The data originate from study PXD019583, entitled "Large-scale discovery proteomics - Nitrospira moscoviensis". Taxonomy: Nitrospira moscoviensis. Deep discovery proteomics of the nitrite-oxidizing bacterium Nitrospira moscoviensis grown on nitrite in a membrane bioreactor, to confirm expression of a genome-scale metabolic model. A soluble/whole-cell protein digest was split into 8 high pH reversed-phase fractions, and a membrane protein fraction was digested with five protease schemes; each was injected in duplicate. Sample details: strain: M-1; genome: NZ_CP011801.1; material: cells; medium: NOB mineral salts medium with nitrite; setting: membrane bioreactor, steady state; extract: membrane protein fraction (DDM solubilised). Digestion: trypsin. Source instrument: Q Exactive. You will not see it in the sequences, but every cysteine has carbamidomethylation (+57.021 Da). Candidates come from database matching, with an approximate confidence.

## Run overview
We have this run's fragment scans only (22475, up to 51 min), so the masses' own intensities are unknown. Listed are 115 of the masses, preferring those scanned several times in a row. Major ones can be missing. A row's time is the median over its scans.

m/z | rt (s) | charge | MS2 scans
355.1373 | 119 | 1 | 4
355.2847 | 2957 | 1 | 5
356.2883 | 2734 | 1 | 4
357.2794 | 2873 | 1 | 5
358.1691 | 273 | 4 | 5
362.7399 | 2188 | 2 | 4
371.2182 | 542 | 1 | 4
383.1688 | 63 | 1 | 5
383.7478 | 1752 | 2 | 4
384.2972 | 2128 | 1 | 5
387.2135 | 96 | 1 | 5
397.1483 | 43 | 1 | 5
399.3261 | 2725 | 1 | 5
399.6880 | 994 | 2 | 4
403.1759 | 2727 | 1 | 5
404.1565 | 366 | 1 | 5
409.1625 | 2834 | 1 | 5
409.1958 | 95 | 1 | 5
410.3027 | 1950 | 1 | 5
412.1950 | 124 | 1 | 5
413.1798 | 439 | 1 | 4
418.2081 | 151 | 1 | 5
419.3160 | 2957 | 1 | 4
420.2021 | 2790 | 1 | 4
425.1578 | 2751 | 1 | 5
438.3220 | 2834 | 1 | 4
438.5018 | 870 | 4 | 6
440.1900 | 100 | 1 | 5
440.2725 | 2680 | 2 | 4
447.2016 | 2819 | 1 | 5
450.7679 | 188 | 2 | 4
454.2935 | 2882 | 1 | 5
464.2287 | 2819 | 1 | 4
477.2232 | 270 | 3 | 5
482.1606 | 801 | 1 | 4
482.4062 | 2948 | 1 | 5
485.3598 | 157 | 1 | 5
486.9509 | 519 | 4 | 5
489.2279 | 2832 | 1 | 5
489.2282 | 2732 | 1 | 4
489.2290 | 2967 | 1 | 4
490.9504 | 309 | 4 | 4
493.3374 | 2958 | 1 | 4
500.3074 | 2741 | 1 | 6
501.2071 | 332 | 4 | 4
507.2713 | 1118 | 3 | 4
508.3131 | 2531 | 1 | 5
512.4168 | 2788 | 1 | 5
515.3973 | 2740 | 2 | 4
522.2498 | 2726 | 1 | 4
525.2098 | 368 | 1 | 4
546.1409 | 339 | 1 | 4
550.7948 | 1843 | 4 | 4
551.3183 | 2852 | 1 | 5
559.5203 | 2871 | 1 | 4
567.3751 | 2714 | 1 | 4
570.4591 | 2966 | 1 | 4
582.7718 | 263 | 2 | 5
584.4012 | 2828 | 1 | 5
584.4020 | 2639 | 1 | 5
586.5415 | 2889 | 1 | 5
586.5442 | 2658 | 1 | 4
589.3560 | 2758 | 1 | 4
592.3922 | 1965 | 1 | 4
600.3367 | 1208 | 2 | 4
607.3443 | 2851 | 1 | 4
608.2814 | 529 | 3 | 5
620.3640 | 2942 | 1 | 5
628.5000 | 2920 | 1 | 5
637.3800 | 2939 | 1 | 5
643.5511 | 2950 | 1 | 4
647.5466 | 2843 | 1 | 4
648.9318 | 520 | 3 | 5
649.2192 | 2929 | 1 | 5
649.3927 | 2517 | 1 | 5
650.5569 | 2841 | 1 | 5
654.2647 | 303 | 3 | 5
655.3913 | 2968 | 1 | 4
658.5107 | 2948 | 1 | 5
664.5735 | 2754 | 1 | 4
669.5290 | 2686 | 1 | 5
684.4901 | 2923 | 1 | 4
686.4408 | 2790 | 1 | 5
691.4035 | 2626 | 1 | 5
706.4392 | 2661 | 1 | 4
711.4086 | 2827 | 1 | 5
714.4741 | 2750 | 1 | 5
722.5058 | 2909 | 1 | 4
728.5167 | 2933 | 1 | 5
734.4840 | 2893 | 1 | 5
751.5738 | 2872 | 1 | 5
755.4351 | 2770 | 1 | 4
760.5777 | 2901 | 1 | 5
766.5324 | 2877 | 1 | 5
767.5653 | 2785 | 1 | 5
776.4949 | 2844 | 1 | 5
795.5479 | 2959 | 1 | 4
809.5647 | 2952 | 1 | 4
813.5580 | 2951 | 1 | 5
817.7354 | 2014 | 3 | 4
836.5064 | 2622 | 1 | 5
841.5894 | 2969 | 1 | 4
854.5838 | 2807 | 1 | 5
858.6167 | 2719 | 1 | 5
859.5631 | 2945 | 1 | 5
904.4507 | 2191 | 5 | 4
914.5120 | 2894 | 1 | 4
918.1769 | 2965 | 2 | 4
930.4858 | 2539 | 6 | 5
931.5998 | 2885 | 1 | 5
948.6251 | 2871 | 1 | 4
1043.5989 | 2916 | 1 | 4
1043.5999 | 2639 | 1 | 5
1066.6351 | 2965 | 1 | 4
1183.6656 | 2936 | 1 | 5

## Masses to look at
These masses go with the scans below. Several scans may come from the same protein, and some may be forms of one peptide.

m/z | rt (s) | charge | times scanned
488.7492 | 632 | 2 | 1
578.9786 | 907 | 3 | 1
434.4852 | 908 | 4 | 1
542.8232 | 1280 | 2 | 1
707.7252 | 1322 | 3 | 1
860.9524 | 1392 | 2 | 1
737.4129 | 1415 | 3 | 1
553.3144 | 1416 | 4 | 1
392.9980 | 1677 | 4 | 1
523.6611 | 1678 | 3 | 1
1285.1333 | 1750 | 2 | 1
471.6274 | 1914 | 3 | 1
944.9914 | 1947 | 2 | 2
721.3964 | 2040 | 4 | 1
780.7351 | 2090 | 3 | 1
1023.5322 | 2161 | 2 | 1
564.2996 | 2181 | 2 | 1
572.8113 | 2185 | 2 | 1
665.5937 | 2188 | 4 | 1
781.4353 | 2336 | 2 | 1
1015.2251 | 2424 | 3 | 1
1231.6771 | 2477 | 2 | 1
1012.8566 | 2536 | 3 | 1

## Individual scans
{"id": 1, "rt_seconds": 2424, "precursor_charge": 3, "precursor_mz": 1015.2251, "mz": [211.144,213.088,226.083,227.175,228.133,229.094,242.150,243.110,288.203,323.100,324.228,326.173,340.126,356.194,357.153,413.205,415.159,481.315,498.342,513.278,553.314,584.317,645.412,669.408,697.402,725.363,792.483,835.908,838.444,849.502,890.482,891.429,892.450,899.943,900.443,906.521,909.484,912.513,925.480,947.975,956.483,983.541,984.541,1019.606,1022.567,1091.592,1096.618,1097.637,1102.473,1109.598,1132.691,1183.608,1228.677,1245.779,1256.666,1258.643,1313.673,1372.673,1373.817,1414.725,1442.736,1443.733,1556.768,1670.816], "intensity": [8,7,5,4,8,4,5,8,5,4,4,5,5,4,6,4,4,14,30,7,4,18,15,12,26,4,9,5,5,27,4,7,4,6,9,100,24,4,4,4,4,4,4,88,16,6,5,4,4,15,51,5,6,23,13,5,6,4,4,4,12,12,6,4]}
Assignment: AIGDARIPDLSFGENNQLILGGFFPLLR, 0.99
Fragment matches: y_8 (906.521); y_9 (1019.606); y_10 (1132.691); y_4 (498.342); y_7 (849.502); b_7 (697.402); b_9 (909.484); y_11 (1245.779); b_6 (584.317); b_10 (1022.567); y_5 (645.412); b_11 (1109.598); y_4-NH3 (481.315); b_12 (1256.666); a_7 (669.408); b_14 M+1 (1443.733); b_14 (1442.736); y_6 (792.483); b_17^2+ M+1 (900.443); int(NQ) (243.110); int(LGG) (228.133); int(IP) (211.144); b_17-NH3^2+ (891.429); int(PD) (213.088); b_17^2+ (899.943); b_11-H2O (1091.592); a_12 (1228.677); b_15 (1556.768); int(NNQ) (357.153); b_3 (242.150); b_16^2+ (835.908); int(IPD) (326.173); y_2 (288.203); int(GENN) (415.159); int(LI) (227.175); b_18-NH3^2+ (947.975); int(NN) (229.094); b_16 (1670.816); b_9-NH3 (892.450); b_18^2+ (956.483); int(PLL) (324.228); int(NQL) (356.194); int(PDLS) (413.205)

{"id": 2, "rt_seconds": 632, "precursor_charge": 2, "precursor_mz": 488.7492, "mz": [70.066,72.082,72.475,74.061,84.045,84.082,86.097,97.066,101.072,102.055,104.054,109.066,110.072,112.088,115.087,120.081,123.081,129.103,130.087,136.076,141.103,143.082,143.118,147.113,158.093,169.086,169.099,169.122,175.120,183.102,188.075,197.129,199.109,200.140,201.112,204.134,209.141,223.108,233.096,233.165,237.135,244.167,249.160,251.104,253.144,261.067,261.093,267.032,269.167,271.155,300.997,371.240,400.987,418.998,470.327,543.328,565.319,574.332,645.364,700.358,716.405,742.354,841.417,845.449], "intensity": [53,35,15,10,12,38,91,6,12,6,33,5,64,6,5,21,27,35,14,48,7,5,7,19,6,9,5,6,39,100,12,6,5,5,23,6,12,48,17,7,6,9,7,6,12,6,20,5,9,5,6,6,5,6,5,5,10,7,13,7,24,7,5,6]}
Assignment: MEAAAQSLR, 0.99
Fragment matches: immonium L/I (86.097); y_1 (175.120); immonium M (104.054); y_7 (716.405); b_2 (261.093); a_2 (233.096); y_6 (645.364); immonium E-H2O (84.045); immonium Q (101.072); y_5 (574.332); y_8 (845.449); y_1-NH3 (158.093); immonium R-NH3 (112.088); immonium E (102.055)

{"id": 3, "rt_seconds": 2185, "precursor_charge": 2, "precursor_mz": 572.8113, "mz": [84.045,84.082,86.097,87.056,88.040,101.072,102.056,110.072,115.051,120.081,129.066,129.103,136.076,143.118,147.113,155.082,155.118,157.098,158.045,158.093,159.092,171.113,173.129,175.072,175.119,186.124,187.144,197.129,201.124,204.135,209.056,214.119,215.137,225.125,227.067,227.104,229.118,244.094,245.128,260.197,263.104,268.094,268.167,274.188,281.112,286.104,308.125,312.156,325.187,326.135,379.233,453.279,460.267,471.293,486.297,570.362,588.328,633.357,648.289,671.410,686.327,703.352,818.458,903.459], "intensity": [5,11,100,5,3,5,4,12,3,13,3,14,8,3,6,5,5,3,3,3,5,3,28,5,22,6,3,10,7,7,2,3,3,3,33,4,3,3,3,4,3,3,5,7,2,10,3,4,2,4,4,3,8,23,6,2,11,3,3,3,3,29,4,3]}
Assignment: QISIDQWVR, 0.99
Fragment matches: immonium L/I (86.097); y_5 (703.352); y_1 (175.119); y_4 (588.328); y_3 (460.267); y_2 (274.188); immonium W (159.092); immonium Q-NH3 (84.045); a_1 (101.072); b_3-NH3 (312.156); y_5-NH3 (686.327); y_7 (903.459); b_2-NH3 (225.125); immonium D (88.040); y_1-NH3 (158.093)

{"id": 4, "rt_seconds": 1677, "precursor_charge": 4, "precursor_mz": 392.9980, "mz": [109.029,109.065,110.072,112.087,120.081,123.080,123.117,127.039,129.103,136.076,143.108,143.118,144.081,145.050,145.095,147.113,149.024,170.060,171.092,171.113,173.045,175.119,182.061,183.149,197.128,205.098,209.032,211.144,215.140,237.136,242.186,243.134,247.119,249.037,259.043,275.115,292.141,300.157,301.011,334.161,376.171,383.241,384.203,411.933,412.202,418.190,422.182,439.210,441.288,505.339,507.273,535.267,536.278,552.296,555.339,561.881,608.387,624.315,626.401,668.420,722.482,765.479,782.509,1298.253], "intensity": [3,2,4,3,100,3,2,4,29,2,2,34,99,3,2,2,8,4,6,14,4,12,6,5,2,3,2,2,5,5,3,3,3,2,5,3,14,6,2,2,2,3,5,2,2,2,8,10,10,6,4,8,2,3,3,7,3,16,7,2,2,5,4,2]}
Assignment: FGLELKVPLLQRR, 0.99
Fragment matches: immonium F (120.081); y_1 (175.119); y_7^2+ (441.288); y_9^2+ (561.881); y_10^2+ (626.401); y_8^2+ (505.339); int(GLE) (300.157); y_6-NH3 (765.479); y_6 (782.509); int(PLLQR) (608.387); y_4-NH3 (555.339); y_6-NH3^2+ (383.241); b_2 (205.098); immonium R-NH3 (112.087); y_5-NH3 (668.420)

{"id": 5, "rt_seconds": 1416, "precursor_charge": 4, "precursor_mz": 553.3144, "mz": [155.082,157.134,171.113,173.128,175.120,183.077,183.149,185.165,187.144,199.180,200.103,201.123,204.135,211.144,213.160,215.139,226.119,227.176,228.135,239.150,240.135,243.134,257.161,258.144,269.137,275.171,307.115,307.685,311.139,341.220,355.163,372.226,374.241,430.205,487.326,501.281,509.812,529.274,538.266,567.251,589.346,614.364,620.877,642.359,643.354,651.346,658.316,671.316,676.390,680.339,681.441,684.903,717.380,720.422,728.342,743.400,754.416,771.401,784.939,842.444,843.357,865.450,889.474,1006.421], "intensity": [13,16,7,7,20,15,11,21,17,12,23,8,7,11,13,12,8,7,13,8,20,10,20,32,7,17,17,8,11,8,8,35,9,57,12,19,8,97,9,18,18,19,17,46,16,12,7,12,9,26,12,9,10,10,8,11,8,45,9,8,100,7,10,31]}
Assignment: SRGEVLEAQAQADRLVLVQK, 0.90
Fragment matches: b_5 (529.274); b_4 (430.205); b_6 (642.359); b_7 (771.401); y_2-NH3 (258.144); y_2-H2O (257.161); a_5 (501.281); a_6 (614.364); y_11^2+ (620.877); y_2 (275.171); y_4 (487.326); y_13^2+ (720.422); y_12^2+ (684.903); y_3 (374.241); y_12-NH3^2+ (676.390); y_14^2+ (784.939); int(LVQ) (341.220); b_8 (842.444)

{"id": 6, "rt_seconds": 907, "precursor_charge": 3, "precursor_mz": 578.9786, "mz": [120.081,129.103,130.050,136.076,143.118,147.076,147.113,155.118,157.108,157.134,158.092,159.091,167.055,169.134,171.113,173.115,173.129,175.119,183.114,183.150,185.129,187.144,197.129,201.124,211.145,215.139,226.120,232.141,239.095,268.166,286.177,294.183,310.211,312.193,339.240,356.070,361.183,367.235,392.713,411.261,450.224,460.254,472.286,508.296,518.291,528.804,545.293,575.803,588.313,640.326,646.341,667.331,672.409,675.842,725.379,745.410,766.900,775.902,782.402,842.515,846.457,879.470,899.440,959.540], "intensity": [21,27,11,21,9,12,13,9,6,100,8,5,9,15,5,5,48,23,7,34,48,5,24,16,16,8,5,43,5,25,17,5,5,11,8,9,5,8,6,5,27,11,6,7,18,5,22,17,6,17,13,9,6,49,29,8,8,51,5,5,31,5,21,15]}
Assignment: ALTVAEDRYKQVEGR, 0.99
Fragment matches: a_2 (157.134); y_13^2+ (775.902); y_11^2+ (675.842); int(TV-CO) (173.129); b_2 (185.129); y_2 (232.141); y_12^2+ (725.379); b_3-H2O (268.166); int(LT-H2O) (197.129); y_1 (175.119); immonium Y (136.076); y_8^2+ (518.291); y_10^2+ (640.326); b_3 (286.177); y_9^2+ (575.803); int(TV) (201.124); y_4 (460.254); int(VA-CO) (143.118); y_11-NH3^2+ (667.331); int(LT) (215.139); b_4-H2O (367.235); y_13-H2O^2+ (766.900); y_1-NH3 (158.092); int(TV-H2O) (183.114); y_5 (588.313); y_1-H2O (157.108); y_3 (361.183); y_7 (879.470); int(VA) (171.113); int(LT-CO) (187.144)

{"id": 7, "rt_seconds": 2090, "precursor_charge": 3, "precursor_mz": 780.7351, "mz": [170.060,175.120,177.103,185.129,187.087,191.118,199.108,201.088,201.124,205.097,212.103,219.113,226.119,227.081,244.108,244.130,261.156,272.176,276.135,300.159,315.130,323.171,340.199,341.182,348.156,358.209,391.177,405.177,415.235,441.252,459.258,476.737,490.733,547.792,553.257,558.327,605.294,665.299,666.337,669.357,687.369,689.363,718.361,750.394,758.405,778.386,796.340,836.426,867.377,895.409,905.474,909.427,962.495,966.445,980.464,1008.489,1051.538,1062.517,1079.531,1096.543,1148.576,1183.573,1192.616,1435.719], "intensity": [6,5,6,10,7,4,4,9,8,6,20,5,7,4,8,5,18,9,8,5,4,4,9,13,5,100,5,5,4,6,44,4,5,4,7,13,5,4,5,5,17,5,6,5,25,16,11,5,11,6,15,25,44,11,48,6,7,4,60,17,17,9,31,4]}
Assignment: IADQVNHMAVLWGFAEVTPNK, 0.99
Fragment matches: y_3 (358.209); b_10 (1079.531); b_9 (980.464); y_4 (459.258); y_9 (962.495); b_11 (1192.616); y_7 (758.405); b_8 (909.427); int(PN) (212.103); y_2 (261.156); y_10 (1148.576); y_6 (687.369); b_7 (778.386); y_8 (905.474); y_3-NH3 (341.182); y_5 (558.327); b_2 (185.129); y_3-H2O (340.199); int(AE) (201.088); int(GFA) (276.135); int(WG) (244.108); int(VT) (201.124); a_10 (1051.538); int(GF-CO) (177.103); int(GF) (205.097); b_13^2+ (718.361); int(FA) (219.113); b_3 (300.159); int(WGF) (391.177); int(GFAE) (405.177); y_6-H2O (669.357); int(FAE) (348.156); y_2-NH3 (244.130); a_7 (750.394); b_9^2+ (490.733); b_13 (1435.719); int(ADQ) (315.130); int(TP) (199.108); int(MAVL) (415.235); int(FA-CO) (191.118)

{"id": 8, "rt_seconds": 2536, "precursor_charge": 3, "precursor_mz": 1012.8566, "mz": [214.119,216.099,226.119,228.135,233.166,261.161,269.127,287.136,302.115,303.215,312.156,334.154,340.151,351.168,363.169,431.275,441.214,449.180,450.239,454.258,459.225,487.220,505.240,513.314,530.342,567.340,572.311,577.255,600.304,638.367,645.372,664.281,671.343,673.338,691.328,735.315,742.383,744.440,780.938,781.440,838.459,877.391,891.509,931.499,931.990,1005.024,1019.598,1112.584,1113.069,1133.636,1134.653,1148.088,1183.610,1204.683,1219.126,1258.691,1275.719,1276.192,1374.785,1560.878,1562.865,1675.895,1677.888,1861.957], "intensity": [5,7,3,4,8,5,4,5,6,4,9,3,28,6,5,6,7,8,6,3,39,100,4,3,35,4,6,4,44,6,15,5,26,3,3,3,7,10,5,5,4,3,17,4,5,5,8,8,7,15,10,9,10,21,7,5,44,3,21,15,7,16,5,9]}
Assignment: [-17.0265]-QDLFLAAASQFWDWVAANKFVDVQKR, 0.99
Fragment matches: b_4 (487.220); b_5 (600.304); y_11 (1275.719); a_4 (459.225); y_4 (530.342); b_3 (340.151); b_6 (671.343); y_12 (1374.785); y_10 (1204.683); y_7 (891.509); y_14 (1675.895); y_5 (645.372); y_9 (1133.636); y_13 (1560.878); y_20^2+ (1183.610); y_6 (744.440); a_3 (312.156); y_15 (1861.957); y_19^2+ (1148.088); int(FWD) (449.180); y_18^2+ (1112.584); int(LF-CO) (233.166); y_8 (1019.598); b_7 (742.383); y_21^2+ (1219.126); int(SQ) (216.099); y_3 (431.275); a_5 (572.311); int(WD) (302.115); y_11^2+ (638.367); y_11-NH3 (1258.691); y_13^2+ M+1 (781.440); int(SQF) (363.169); int(LF) (261.161); y_13^2+ (780.938); int(ASQ) (287.136); int(AAA) (214.119); y_16^2+ (1005.024); int(VQ) (228.135); y_2 (303.215); y_15^2+ (931.499); int(ASQ-H2O) (269.127); y_14^2+ (838.459); int(FW) (334.154); y_4-NH3 (513.314)

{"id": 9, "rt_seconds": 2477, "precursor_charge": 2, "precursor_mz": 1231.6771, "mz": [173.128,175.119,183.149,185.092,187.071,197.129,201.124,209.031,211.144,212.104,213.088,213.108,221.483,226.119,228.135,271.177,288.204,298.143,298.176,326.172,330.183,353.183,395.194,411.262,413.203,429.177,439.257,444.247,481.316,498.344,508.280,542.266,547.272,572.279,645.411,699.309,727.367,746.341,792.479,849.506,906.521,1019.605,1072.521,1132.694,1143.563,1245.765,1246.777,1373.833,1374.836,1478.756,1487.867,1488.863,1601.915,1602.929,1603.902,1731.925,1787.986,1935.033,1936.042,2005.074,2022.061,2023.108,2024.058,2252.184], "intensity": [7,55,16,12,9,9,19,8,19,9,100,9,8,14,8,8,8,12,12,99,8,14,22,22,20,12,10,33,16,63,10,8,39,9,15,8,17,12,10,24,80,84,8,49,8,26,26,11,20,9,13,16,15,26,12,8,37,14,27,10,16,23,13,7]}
Assignment: IPDLSFGENNQLILGGFFPLLR at M+2, 0.99
Fragment matches: int(PD) (213.088); b_3 (326.172); y_9 (1019.605); y_8 (906.521); y_4 (498.344); y_1 (175.119); y_10 (1132.694); y_16 (1787.986); y_17 M+1 (1936.042); y_11 M+1 (1246.777); y_11 (1245.765); y_14 M+1 (1602.929); y_7 (849.506); a_4 (411.262); y_12 M+1 (1374.836); int(PDLS) (413.203); int(LS) (201.124); b_2 (211.144); y_4-NH3 (481.316); a_2 (183.149); y_18 (2022.061); y_13 M+1 (1488.863); y_14 (1601.915); y_5 (645.411); y_17 (1935.033); y_13 (1487.867); a_3 (298.176); int(PD-CO) (185.092); y_12 (1373.833); y_18-NH3 (2005.074); y_6 (792.479); b_4 (439.257); b_5-H2O (508.280); int(GE) (187.071); int(LGG) (228.135); y_2 (288.204); y_2-NH3 (271.177); int(LS-CO) (173.128)

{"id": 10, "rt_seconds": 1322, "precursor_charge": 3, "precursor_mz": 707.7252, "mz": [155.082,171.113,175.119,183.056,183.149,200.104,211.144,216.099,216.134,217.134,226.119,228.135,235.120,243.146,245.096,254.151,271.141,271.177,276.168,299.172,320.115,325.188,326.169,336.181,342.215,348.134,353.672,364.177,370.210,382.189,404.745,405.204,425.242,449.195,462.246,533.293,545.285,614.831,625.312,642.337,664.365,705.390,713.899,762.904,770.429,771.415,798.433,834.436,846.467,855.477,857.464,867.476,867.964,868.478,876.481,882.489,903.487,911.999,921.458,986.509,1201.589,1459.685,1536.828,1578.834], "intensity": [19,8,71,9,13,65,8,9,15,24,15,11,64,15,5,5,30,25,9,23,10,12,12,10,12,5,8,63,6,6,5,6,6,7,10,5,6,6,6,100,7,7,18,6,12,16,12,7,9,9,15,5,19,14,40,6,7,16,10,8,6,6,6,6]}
Assignment: AGAVAPLDVVEAGQEVQRRR, 0.90
Fragment matches: y_1 (175.119); b_3 (200.104); y_15^2+ (876.481); a_4 (271.177); b_4 (299.172); y_15-NH3^2+ (867.964); y_12^2+ (713.899); y_16^2+ (911.999); y_13^2+ (771.415); a_5 (342.215); int(PLD) (326.169); int(GAV) (228.135); y_11^2+ (664.365); y_12-NH3^2+ (705.390); y_16-NH3^2+ (903.487); y_13-NH3^2+ (762.904); y_10^2+ (614.831); int(PLDV) (425.242); b_5 (370.210); y_15-H2O^2+ (867.476)

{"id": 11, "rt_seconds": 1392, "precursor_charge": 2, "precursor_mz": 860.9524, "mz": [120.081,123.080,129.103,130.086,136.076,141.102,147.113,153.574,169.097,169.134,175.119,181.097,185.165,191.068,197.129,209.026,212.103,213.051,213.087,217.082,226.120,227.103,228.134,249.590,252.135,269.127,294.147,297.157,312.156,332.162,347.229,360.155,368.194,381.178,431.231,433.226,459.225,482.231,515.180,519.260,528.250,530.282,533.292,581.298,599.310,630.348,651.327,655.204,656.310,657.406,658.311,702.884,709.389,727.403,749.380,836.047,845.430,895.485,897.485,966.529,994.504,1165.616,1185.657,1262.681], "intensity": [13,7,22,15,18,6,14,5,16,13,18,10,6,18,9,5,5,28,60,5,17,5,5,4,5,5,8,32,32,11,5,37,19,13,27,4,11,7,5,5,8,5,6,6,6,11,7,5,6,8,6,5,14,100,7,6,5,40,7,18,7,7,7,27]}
Assignment: VPDFPAQAPAPPGETVK, 0.99
Fragment matches: y_7 (727.403); int(PD) (213.087); y_9 (895.485); int(PDF) (360.155); int(PAQ) (297.157); b_3 (312.156); y_13 (1262.681); a_4 (431.231); y_1-H2O (129.103); int(PAQA) (368.194); y_10 (966.529); int(PA) (169.097); y_1-NH3 (130.086); y_1 (147.113); y_7-H2O (709.389); immonium F (120.081); int(PPGE) (381.178); a_2 (169.134); b_4 (459.225); y_6 (630.348); b_2 (197.129); int(PDFPA) (528.250); b_3-H2O (294.147); b_10 (994.504); y_12 (1165.616); y_5 (533.292); int(PPGETV) (581.298); int(PA-CO) (141.102); int(PDFPAQ) (656.310); y_3 (347.229); int(PPG) (252.135)

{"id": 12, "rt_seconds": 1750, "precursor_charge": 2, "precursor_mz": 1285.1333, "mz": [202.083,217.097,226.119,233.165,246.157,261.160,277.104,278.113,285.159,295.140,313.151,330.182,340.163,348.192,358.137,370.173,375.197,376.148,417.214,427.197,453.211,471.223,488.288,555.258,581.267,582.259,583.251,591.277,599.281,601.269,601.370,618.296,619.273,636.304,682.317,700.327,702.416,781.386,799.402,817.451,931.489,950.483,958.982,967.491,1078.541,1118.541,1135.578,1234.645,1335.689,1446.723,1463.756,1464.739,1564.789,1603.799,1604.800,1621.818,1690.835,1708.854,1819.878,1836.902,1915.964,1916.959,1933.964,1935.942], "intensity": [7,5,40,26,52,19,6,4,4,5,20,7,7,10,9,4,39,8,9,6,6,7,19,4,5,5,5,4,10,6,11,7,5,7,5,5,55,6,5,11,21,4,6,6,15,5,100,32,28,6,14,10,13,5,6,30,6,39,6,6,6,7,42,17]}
Assignment: FISSSNPQSGTQTVGFNDTLIEAR, 0.99
Fragment matches: y_10 (1135.578); y_6 (702.416); y_2 (246.157); y_18 (1933.964); int(PQ) (226.119); y_3 (375.197); y_16 (1708.854); y_11 (1234.645); y_15 (1621.818); y_12 (1335.689); a_2 (233.165); y_8 (931.489); int(PQS) (313.151); y_4 (488.288); b_2 (261.160); y_9 (1078.541); y_13 (1463.756); y_14 (1564.789); y_5 (601.370); y_7 (817.451); b_3 (348.192); int(PQSGTQ) (599.281); b_4-H2O (417.214); int(SSSN) (376.148); y_18-NH3 (1916.959); b_3-H2O (330.182); int(PQSGT) (471.223); int(NPQ) (340.163); b_6 (636.304); int(SN) (202.083); b_6-H2O (618.296); y_18-NH3^2+ (958.982); int(SNPQ) (427.197); y_16-H2O (1690.835); y_18^2+ (967.491); y_17-NH3 (1819.878); y_13-NH3 (1446.723); y_17 (1836.902); y_15-NH3 (1604.800); y_18-H2O (1915.964); int(PQS-H2O) (295.140); y_15-H2O (1603.799); b_6-NH3 (619.273); y_10-NH3 (1118.541); int(PQSG) (370.173)

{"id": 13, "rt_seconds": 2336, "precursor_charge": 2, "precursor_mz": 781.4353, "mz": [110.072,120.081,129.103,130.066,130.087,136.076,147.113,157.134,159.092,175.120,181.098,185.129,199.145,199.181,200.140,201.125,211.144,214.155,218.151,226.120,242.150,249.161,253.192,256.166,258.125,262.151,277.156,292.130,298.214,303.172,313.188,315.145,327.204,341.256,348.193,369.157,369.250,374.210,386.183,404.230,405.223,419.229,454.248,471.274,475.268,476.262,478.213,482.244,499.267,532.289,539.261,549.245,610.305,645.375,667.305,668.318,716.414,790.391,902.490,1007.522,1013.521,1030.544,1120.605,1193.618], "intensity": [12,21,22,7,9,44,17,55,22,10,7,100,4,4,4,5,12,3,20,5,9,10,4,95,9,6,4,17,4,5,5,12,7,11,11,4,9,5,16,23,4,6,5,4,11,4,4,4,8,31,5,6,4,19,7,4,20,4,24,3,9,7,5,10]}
Assignment: ALALYQWAIGAWAK, 0.99
Fragment matches: b_2 (185.129); b_3 (256.166); a_2 (157.134); immonium Y (136.076); y_5 (532.289); y_8 (902.490); y_3 (404.230); immonium W (159.092); y_1-H2O (129.103); y_2 (218.151); y_7 (716.414); y_6 (645.375); int(YQ) (292.130); y_1 (147.113); int(QWA) (386.183); int(QW) (315.145); y_4 (475.268); int(ALY) (348.193); a_4 (341.256); int(LY-CO) (249.161); y_10 (1193.618); y_1-NH3 (130.087); int(WA) (258.125); int(AIG) (242.150); b_4 (369.250); y_9-NH3 (1013.521); int(QWAI) (499.267); y_9 (1030.544); int(YQWA) (549.245); y_2-NH3 (201.125); int(AIGA) (313.188); int(YQW) (478.213); int(LAL) (298.214); y_2-H2O (200.140); int(LY) (277.156)

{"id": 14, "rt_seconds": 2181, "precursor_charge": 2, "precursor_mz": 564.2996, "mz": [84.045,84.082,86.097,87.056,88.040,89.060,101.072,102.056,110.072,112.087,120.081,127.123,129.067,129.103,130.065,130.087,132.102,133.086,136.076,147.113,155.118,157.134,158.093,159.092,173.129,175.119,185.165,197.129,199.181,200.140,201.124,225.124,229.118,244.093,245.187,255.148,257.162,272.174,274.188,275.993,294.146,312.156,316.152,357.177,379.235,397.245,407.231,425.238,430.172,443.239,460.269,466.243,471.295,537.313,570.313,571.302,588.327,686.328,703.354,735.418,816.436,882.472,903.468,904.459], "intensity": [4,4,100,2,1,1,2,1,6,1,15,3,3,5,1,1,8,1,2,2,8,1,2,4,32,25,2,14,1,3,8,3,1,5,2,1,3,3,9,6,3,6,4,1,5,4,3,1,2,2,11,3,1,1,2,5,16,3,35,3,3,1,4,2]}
Against scan 3, this peptide measures about 17.02 Da lighter. Shared peaks include that scan's y_1, y_2, y_3, y_4, y_5 and y_7.
Assignment: [-17.0265]-QISIDQWVR, 0.99
Fragment matches: immonium L/I (86.097); y_5 (703.354); int(IS-CO) (173.129); y_1 (175.119); y_4 (588.327); a_2 (197.129); y_3 (460.269); y_2 (274.188); int(IS) (201.124); b_3 (312.156); y_4-NH3 (571.302); int(DQ) (244.093); int(SID) (316.152); immonium W (159.092); a_1 (84.045); y_7 (903.468); a_4 (397.245); y_6 (816.436); b_2 (225.124); b_3-H2O (294.146); b_4-H2O (407.231); y_5-NH3 (686.328); y_2-NH3 (257.162); immonium Q (101.072); y_3-NH3 (443.239); int(DQW) (430.172); y_1-NH3 (158.093); y_4-H2O (570.313); immonium D (88.040); b_4 (425.238); int(ID) (229.118); immonium R-NH3 (112.087); int(IDQ) (357.177)

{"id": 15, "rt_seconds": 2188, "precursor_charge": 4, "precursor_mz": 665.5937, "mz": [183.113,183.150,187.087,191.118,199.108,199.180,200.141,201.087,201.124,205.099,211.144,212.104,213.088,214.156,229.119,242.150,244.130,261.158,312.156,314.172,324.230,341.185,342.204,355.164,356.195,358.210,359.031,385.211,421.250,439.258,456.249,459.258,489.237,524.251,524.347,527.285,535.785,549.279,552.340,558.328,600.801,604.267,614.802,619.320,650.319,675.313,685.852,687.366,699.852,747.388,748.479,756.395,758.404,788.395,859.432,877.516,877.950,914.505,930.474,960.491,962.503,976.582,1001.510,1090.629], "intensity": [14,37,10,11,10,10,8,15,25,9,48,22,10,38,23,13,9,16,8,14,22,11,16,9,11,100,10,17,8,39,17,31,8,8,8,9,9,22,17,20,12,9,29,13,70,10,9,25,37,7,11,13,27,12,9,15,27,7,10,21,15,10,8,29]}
Compared with scan 7, this peptide measures about 319.16 Da heavier. The peaks in common include scan 7's y_2, y_3, y_4, y_5, y_6, y_7 and y_9. Moved by the same mass, divided by the ion's charge: scan 7's b_3 to 619.320 (b_5 here), b_9^2+ to 650.319 (b_11^2+ here), b_13^2+ to 877.950 (b_15^2+ here).
Assignment: YRIADQVNHMAVLWGFAEVTPNK, 0.99
Fragment matches: y_3 (358.210); b_11^2+ (650.319); b_12^2+ (699.852); y_4 (459.258); b_10^2+ (614.802); b_15^2+ (877.950); y_7 (758.404); y_6 (687.366); int(VT) (201.124); int(EV) (229.119); int(PN) (212.104); b_9^2+ (549.279); b_8 (960.491); y_5 (558.328); y_2 (261.158); int(AE) (201.087); y_9 (962.503); int(VT-H2O) (183.113); b_13^2+ (756.395); b_5 (619.320); y_3-NH3 (341.185); int(TP) (199.108); y_2-NH3 (244.130); int(GF) (205.099); b_6 (747.388)

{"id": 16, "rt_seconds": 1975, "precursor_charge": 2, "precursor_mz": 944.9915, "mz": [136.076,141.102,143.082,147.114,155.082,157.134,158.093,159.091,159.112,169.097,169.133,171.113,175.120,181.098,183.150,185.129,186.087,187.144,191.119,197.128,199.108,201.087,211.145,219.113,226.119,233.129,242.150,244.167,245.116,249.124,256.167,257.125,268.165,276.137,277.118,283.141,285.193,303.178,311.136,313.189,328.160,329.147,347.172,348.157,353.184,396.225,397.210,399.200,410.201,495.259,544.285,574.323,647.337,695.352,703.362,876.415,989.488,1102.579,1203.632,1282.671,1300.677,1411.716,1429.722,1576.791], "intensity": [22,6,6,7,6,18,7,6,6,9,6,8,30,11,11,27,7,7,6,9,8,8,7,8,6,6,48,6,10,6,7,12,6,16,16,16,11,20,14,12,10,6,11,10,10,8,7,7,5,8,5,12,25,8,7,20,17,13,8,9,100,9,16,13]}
Assignment: ALGAFEPTLINDTELER, 0.99
Fragment matches: y_11 (1300.677); b_3 (242.150); y_1 (175.120); b_2 (185.129); y_5 (647.337); y_7 (876.415); a_2 (157.134); y_8 (989.488); y_12 (1429.722); int(GAF) (276.137); int(FE) (277.118); y_13 (1576.791); y_9 (1102.579); b_4 (313.189); int(PT-H2O) (181.098); a_4 (285.193); int(AFE) (348.157); y_12-H2O (1411.716); y_11-H2O (1282.671); int(LG) (171.113); y_10 (1203.632); int(AF) (219.113); int(PT) (199.108); y_1-NH3 (158.093); int(AF-CO) (191.119); int(FE-CO) (249.124)

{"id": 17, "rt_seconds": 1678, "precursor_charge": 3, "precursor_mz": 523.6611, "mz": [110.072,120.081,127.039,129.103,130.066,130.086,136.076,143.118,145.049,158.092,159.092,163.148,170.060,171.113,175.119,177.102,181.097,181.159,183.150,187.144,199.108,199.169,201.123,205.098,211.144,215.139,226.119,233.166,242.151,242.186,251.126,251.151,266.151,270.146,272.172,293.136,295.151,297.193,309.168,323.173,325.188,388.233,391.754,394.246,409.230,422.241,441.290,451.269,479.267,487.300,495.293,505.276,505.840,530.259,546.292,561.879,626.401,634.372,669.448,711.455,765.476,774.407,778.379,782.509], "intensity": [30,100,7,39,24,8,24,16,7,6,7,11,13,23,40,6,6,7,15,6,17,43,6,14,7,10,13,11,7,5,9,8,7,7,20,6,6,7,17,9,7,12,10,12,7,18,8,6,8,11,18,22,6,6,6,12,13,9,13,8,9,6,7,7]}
The same neutral mass as scan 4, at another charge and at about the same time. Recurring here: scan 4's b_2, y_1, y_6, y_7^2+, y_9^2+ and y_10^2+.
Assignment: FGLELKVPLLQRR, 0.99
Fragment matches: immonium F (120.081); y_1 (175.119); b_2 (205.098); y_10^2+ (626.401); b_7^2+ (394.246); y_9^2+ (561.879); y_6^2+ (391.754); y_6-NH3 (765.476); y_12^2+ (711.455); y_7^2+ (441.290); y_6 (782.509); a_2 (177.102); y_1-NH3 (158.092)

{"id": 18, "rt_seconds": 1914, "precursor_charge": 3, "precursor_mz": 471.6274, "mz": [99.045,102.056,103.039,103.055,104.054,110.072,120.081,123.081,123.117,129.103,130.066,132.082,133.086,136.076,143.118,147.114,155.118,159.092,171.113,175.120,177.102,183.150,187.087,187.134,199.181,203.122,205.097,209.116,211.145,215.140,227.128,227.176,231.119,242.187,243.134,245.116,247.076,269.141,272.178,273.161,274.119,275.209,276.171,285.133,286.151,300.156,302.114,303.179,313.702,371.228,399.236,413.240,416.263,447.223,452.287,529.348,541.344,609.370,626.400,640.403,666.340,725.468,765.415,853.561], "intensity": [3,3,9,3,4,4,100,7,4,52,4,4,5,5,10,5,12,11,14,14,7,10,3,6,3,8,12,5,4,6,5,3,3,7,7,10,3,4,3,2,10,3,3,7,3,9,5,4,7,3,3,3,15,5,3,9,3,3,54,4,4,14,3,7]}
Relative to scan 17, this peptide measures about 156.10 Da lighter. The peaks in common include scan 17's b_2 and y_1. Shifted by that mass, divided by the ion's charge: that scan's y_6 to 626.400 (y_5 here), y_6^2+ to 313.702 (y_5^2+ here).
Assignment: FGLELKVPLLQR, 0.99
Fragment matches: immonium F (120.081); y_5 (626.400); y_3 (416.263); y_6 (725.468); int(GL) (171.113); y_1 (175.120); b_2 (205.097); int(PL-CO) (183.150); int(GL-CO) (143.118); int(GLE) (300.156); y_4 (529.348); int(LE) (243.134); int(LK) (242.187); y_5^2+ (313.702); a_2 (177.102); y_7 (853.561); int(LE-CO) (215.140); b_4 (447.223); y_2 (303.179); int(PL) (211.145); int(PLLQ) (452.287); y_5-NH3 (609.370); b_2-H2O (187.087); int(GLEL) (413.240); int(LL) (227.176); immonium E (102.056); y_2-NH3 (286.151); int(ELK) (371.228); int(LL-CO) (199.181); y_3-NH3 (399.236)

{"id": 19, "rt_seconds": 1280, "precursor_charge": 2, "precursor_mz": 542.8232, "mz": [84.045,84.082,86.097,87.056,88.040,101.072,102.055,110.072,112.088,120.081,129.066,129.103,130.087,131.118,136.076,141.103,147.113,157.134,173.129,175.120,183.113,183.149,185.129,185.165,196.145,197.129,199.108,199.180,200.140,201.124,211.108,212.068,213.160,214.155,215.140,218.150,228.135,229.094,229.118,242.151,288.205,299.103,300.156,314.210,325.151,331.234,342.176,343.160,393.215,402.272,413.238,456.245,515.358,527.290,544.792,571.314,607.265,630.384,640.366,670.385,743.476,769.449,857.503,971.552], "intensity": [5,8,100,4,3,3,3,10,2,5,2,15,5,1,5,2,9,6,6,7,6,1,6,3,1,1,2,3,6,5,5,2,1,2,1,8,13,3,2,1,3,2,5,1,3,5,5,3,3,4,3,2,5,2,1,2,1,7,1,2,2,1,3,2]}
Assignment: INNIDLALAK, 0.99
Fragment matches: immonium L/I (86.097); y_1-H2O (129.103); b_2 (228.135); y_1 (147.113); immonium K-NH3 (84.082); y_2 (218.150); y_6 (630.384); a_2 (200.140); int(LA-CO) (157.134); int(LA) (185.129); y_1-NH3 (130.087); b_2-NH3 (211.108); int(DLA) (300.156); y_2-NH3 (201.124); y_3 (331.234); y_5 (515.358); b_3 (342.176); y_4 (402.272); immonium N (87.056); int(NN) (229.094); y_8 (857.503); b_3-NH3 (325.151); immonium D (88.040); int(NID) (343.160); int(IDLA) (413.238); y_9 (971.552); int(ID) (229.118); int(NIDL) (456.245); y_3-NH3 (314.210)

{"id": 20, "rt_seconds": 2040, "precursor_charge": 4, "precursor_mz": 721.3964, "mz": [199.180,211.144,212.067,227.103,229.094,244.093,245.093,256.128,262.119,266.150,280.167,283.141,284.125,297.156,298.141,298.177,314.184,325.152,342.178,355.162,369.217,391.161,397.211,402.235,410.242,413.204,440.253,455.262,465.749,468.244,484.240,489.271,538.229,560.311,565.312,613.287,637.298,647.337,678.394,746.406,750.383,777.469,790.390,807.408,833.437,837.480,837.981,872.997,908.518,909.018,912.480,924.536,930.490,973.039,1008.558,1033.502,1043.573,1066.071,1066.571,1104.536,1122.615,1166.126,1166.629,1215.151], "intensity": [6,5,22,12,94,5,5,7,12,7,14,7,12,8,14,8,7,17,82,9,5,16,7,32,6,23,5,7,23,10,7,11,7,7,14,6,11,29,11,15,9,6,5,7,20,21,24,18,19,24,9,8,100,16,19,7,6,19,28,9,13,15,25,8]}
Assignment: NNLLPSLDAEAAPARAPEKFVLGLGYR, 0.99
Fragment matches: b_2 (229.094); b_3 (342.178); y_20^2+ M+1 (1066.571); y_22^2+ M+1 (1166.629); y_15^2+ M+1 (837.981); y_17^2+ M+1 (909.018); int(PSLD) (413.204); b_2-NH3 (212.067); y_15^2+ (837.480); y_20^2+ (1066.071); y_19^2+ (1008.558); y_17^2+ (908.518); y_16^2+ (872.997); b_3-NH3 (325.152); y_18^2+ (973.039); y_22^2+ (1166.126); int(APE) (298.141); int(LPS-H2O) (280.167); y_5 (565.312); y_21^2+ (1122.615); y_6 (678.394); int(LPS) (298.177); y_8 (924.536); b_4 (455.262); a_3 (314.184); int(PSLDA) (484.240); int(PSLDAE) (613.287); y_7 (777.469)

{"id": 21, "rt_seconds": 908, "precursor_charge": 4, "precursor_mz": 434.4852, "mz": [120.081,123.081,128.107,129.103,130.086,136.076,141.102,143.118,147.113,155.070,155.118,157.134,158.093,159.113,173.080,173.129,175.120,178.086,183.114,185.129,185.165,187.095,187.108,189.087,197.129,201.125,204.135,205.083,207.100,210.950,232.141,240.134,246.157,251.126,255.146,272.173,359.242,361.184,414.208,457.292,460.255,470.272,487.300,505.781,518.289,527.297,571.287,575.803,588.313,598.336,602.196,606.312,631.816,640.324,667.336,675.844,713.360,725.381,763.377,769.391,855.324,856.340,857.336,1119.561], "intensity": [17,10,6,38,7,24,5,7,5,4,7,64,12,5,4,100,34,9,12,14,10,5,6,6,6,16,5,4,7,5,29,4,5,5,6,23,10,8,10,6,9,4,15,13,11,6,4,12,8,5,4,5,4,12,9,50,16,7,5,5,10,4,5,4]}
Same neutral mass as scan 6, at another charge and at about the same time. Recurring here: scan 6's y_3, y_4, y_5, y_8^2+, y_9^2+, y_10^2+, y_11^2+ and y_12^2+.
Assignment: ALTVAEDRYKQVEGR, 0.99
Fragment matches: a_2 (157.134); y_11^2+ (675.844); y_1 (175.120); y_2 (232.141); immonium Y (136.076); b_2 (185.129); y_9^2+ (575.803); y_10^2+ (640.324); y_1-NH3 (158.093); y_8^2+ (518.289); y_4 (460.255); y_11-NH3^2+ (667.336); y_3 (361.184); y_5 (588.313); y_12^2+ (725.381); y_10-NH3^2+ (631.816); y_5-NH3 (571.287)

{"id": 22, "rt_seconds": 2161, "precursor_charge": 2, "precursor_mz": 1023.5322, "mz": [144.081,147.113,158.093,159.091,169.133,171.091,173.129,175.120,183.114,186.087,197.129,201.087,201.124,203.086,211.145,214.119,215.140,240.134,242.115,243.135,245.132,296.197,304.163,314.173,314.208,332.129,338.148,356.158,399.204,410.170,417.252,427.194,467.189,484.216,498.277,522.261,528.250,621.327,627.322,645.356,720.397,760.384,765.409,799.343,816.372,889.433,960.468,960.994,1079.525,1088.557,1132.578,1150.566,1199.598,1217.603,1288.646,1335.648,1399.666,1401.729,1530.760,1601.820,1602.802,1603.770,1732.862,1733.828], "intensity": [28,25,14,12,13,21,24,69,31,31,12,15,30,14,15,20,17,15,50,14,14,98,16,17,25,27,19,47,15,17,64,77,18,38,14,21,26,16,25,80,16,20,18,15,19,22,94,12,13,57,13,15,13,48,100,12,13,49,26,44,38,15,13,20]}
Assignment: VTIMAEIAEKAEDIDIER, 0.99
Fragment matches: y_11 (1288.646); b_3-H2O (296.197); y_8 (960.468); y_5 (645.356); y_1 (175.120); y_3 (417.252); y_9 (1088.557); y_12 (1401.729); y_10 (1217.603); y_14 (1601.820); b_2-H2O (183.114); b_2 (201.124); int(MAE) (332.129); y_13 (1530.760); b_3 (314.208); b_6-H2O (627.322); a_2 (173.129); y_7 (889.433); y_6 (760.384); int(AEI) (314.173); int(TI) (215.140); y_2 (304.163); int(AE) (201.087); b_5-H2O (498.277); int(EI) (243.135); int(IM) (245.132); y_1-NH3 (158.093); int(MA) (203.086); y_10-H2O (1199.598); y_15 (1732.862); int(TI-H2O) (197.129)

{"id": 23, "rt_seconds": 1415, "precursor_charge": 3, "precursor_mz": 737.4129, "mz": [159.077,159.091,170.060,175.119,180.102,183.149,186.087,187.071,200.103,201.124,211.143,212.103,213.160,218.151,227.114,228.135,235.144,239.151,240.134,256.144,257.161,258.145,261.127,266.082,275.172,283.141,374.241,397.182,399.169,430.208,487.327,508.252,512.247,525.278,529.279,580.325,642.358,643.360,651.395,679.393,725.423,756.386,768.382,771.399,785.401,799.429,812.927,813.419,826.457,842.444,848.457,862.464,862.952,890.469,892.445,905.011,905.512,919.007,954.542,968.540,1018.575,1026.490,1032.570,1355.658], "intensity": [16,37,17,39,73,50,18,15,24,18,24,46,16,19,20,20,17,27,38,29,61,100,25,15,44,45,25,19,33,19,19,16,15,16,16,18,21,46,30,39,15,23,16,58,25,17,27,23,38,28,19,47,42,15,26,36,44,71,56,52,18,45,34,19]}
Same neutral mass as scan 5, in a different charge state and at about the same time. The peaks in common include scan 5's b_4, b_5, b_6, b_7, b_8, y_2, y_3 and y_4.
Assignment: SRGEVLEAQAQADRLVLVQK, 0.99
Fragment matches: y_2-NH3 (258.145); b_17^2+ (919.007); y_2-H2O (257.161); b_7 (771.399); b_18^2+ (968.540); b_16^2+ (862.464); y_2 (275.172); b_19^2+ (1032.570); b_8 (842.444); b_15^2+ (812.927); y_3 (374.241); b_14^2+ (756.386); b_6 (642.358); b_2-NH3 (227.114); b_4 (430.208); y_4 (487.327); b_13 (1355.658); b_5 (529.279); b_5-NH3 (512.247)

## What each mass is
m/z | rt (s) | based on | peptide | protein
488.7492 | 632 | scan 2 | MEAAAQSLR | Putative Outer membrane efflux protein (A0A0K2GI97)
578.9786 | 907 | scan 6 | ALTVAEDRYKQVEGR | Putative Outer membrane efflux protein (A0A0K2GI97)
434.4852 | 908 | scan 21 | ALTVAEDRYKQVEGR | Putative Outer membrane efflux protein (A0A0K2GI97)
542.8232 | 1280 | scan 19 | INNIDLALAK | Putative Outer membrane efflux protein (A0A0K2GI97)
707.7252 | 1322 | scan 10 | AGAVAPLDVVEAGQEVQRRR | Putative Outer membrane efflux protein (A0A0K2GI97)
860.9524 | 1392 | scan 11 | VPDFPAQAPAPPGETVK | Putative Outer membrane efflux protein (A0A0K2GI97)
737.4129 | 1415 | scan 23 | SRGEVLEAQAQADRLVLVQK | Putative Outer membrane efflux protein (A0A0K2GI97)
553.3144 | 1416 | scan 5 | SRGEVLEAQAQADRLVLVQK | Putative Outer membrane efflux protein (A0A0K2GI97)
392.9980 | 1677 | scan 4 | FGLELKVPLLQRR | Putative Outer membrane efflux protein (A0A0K2GI97)
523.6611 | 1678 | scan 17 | FGLELKVPLLQRR | Putative Outer membrane efflux protein (A0A0K2GI97)
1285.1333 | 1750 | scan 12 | FISSSNPQSGTQTVGFNDTLIEAR | Putative Outer membrane efflux protein (A0A0K2GI97)
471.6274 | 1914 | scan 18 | FGLELKVPLLQR | Putative Outer membrane efflux protein (A0A0K2GI97)
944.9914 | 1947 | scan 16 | ALGAFEPTLINDTELER | Putative Outer membrane efflux protein (A0A0K2GI97)
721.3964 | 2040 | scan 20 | NNLLPSLDAEAAPARAPEKFVLGLGYR | Putative Outer membrane efflux protein (A0A0K2GI97)
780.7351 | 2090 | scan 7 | IADQVNHMAVLWGFAEVTPNK | atpC
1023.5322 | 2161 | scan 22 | VTIMAEIAEKAEDIDIER | atpC
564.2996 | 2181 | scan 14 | [-17.0265]-QISIDQWVR | Secreted protein (A0A0K2GJJ5)
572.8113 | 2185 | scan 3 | QISIDQWVR | Secreted protein (A0A0K2GJJ5)
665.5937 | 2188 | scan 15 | YRIADQVNHMAVLWGFAEVTPNK | atpC
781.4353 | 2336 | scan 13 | ALALYQWAIGAWAK | Putative Outer membrane efflux protein (A0A0K2GI97)
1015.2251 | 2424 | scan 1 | AIGDARIPDLSFGENNQLILGGFFPLLR | Putative Outer membrane efflux protein (A0A0K2GI97)
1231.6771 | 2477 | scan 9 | IPDLSFGENNQLILGGFFPLLR at M+2 | Putative Outer membrane efflux protein (A0A0K2GI97)
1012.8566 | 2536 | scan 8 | [-17.0265]-QDLFLAAASQFWDWVAANKFVDVQKR | Putative Outer membrane efflux protein (A0A0K2GI97)

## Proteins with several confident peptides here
- Scans 1, 2, 4, 5, 6, 8, 9, 10, 11, 12, 13, 16, 17, 18, 19, 20, 21 and 23: 15 peptides of Putative Outer membrane efflux protein (NITMOv2_4293, A0A0K2GI97). These scans cover residues 71-111, 125-152, 182-222, 225-244, 279-295, 317-386, 410-418 and 465-478 of its 492 residues.
- Scans 7, 15 and 22: 3 peptides of ATP synthase epsilon chain (atpC, A0A0K2G708). These scans cover residues 53-93 of its 141 residues.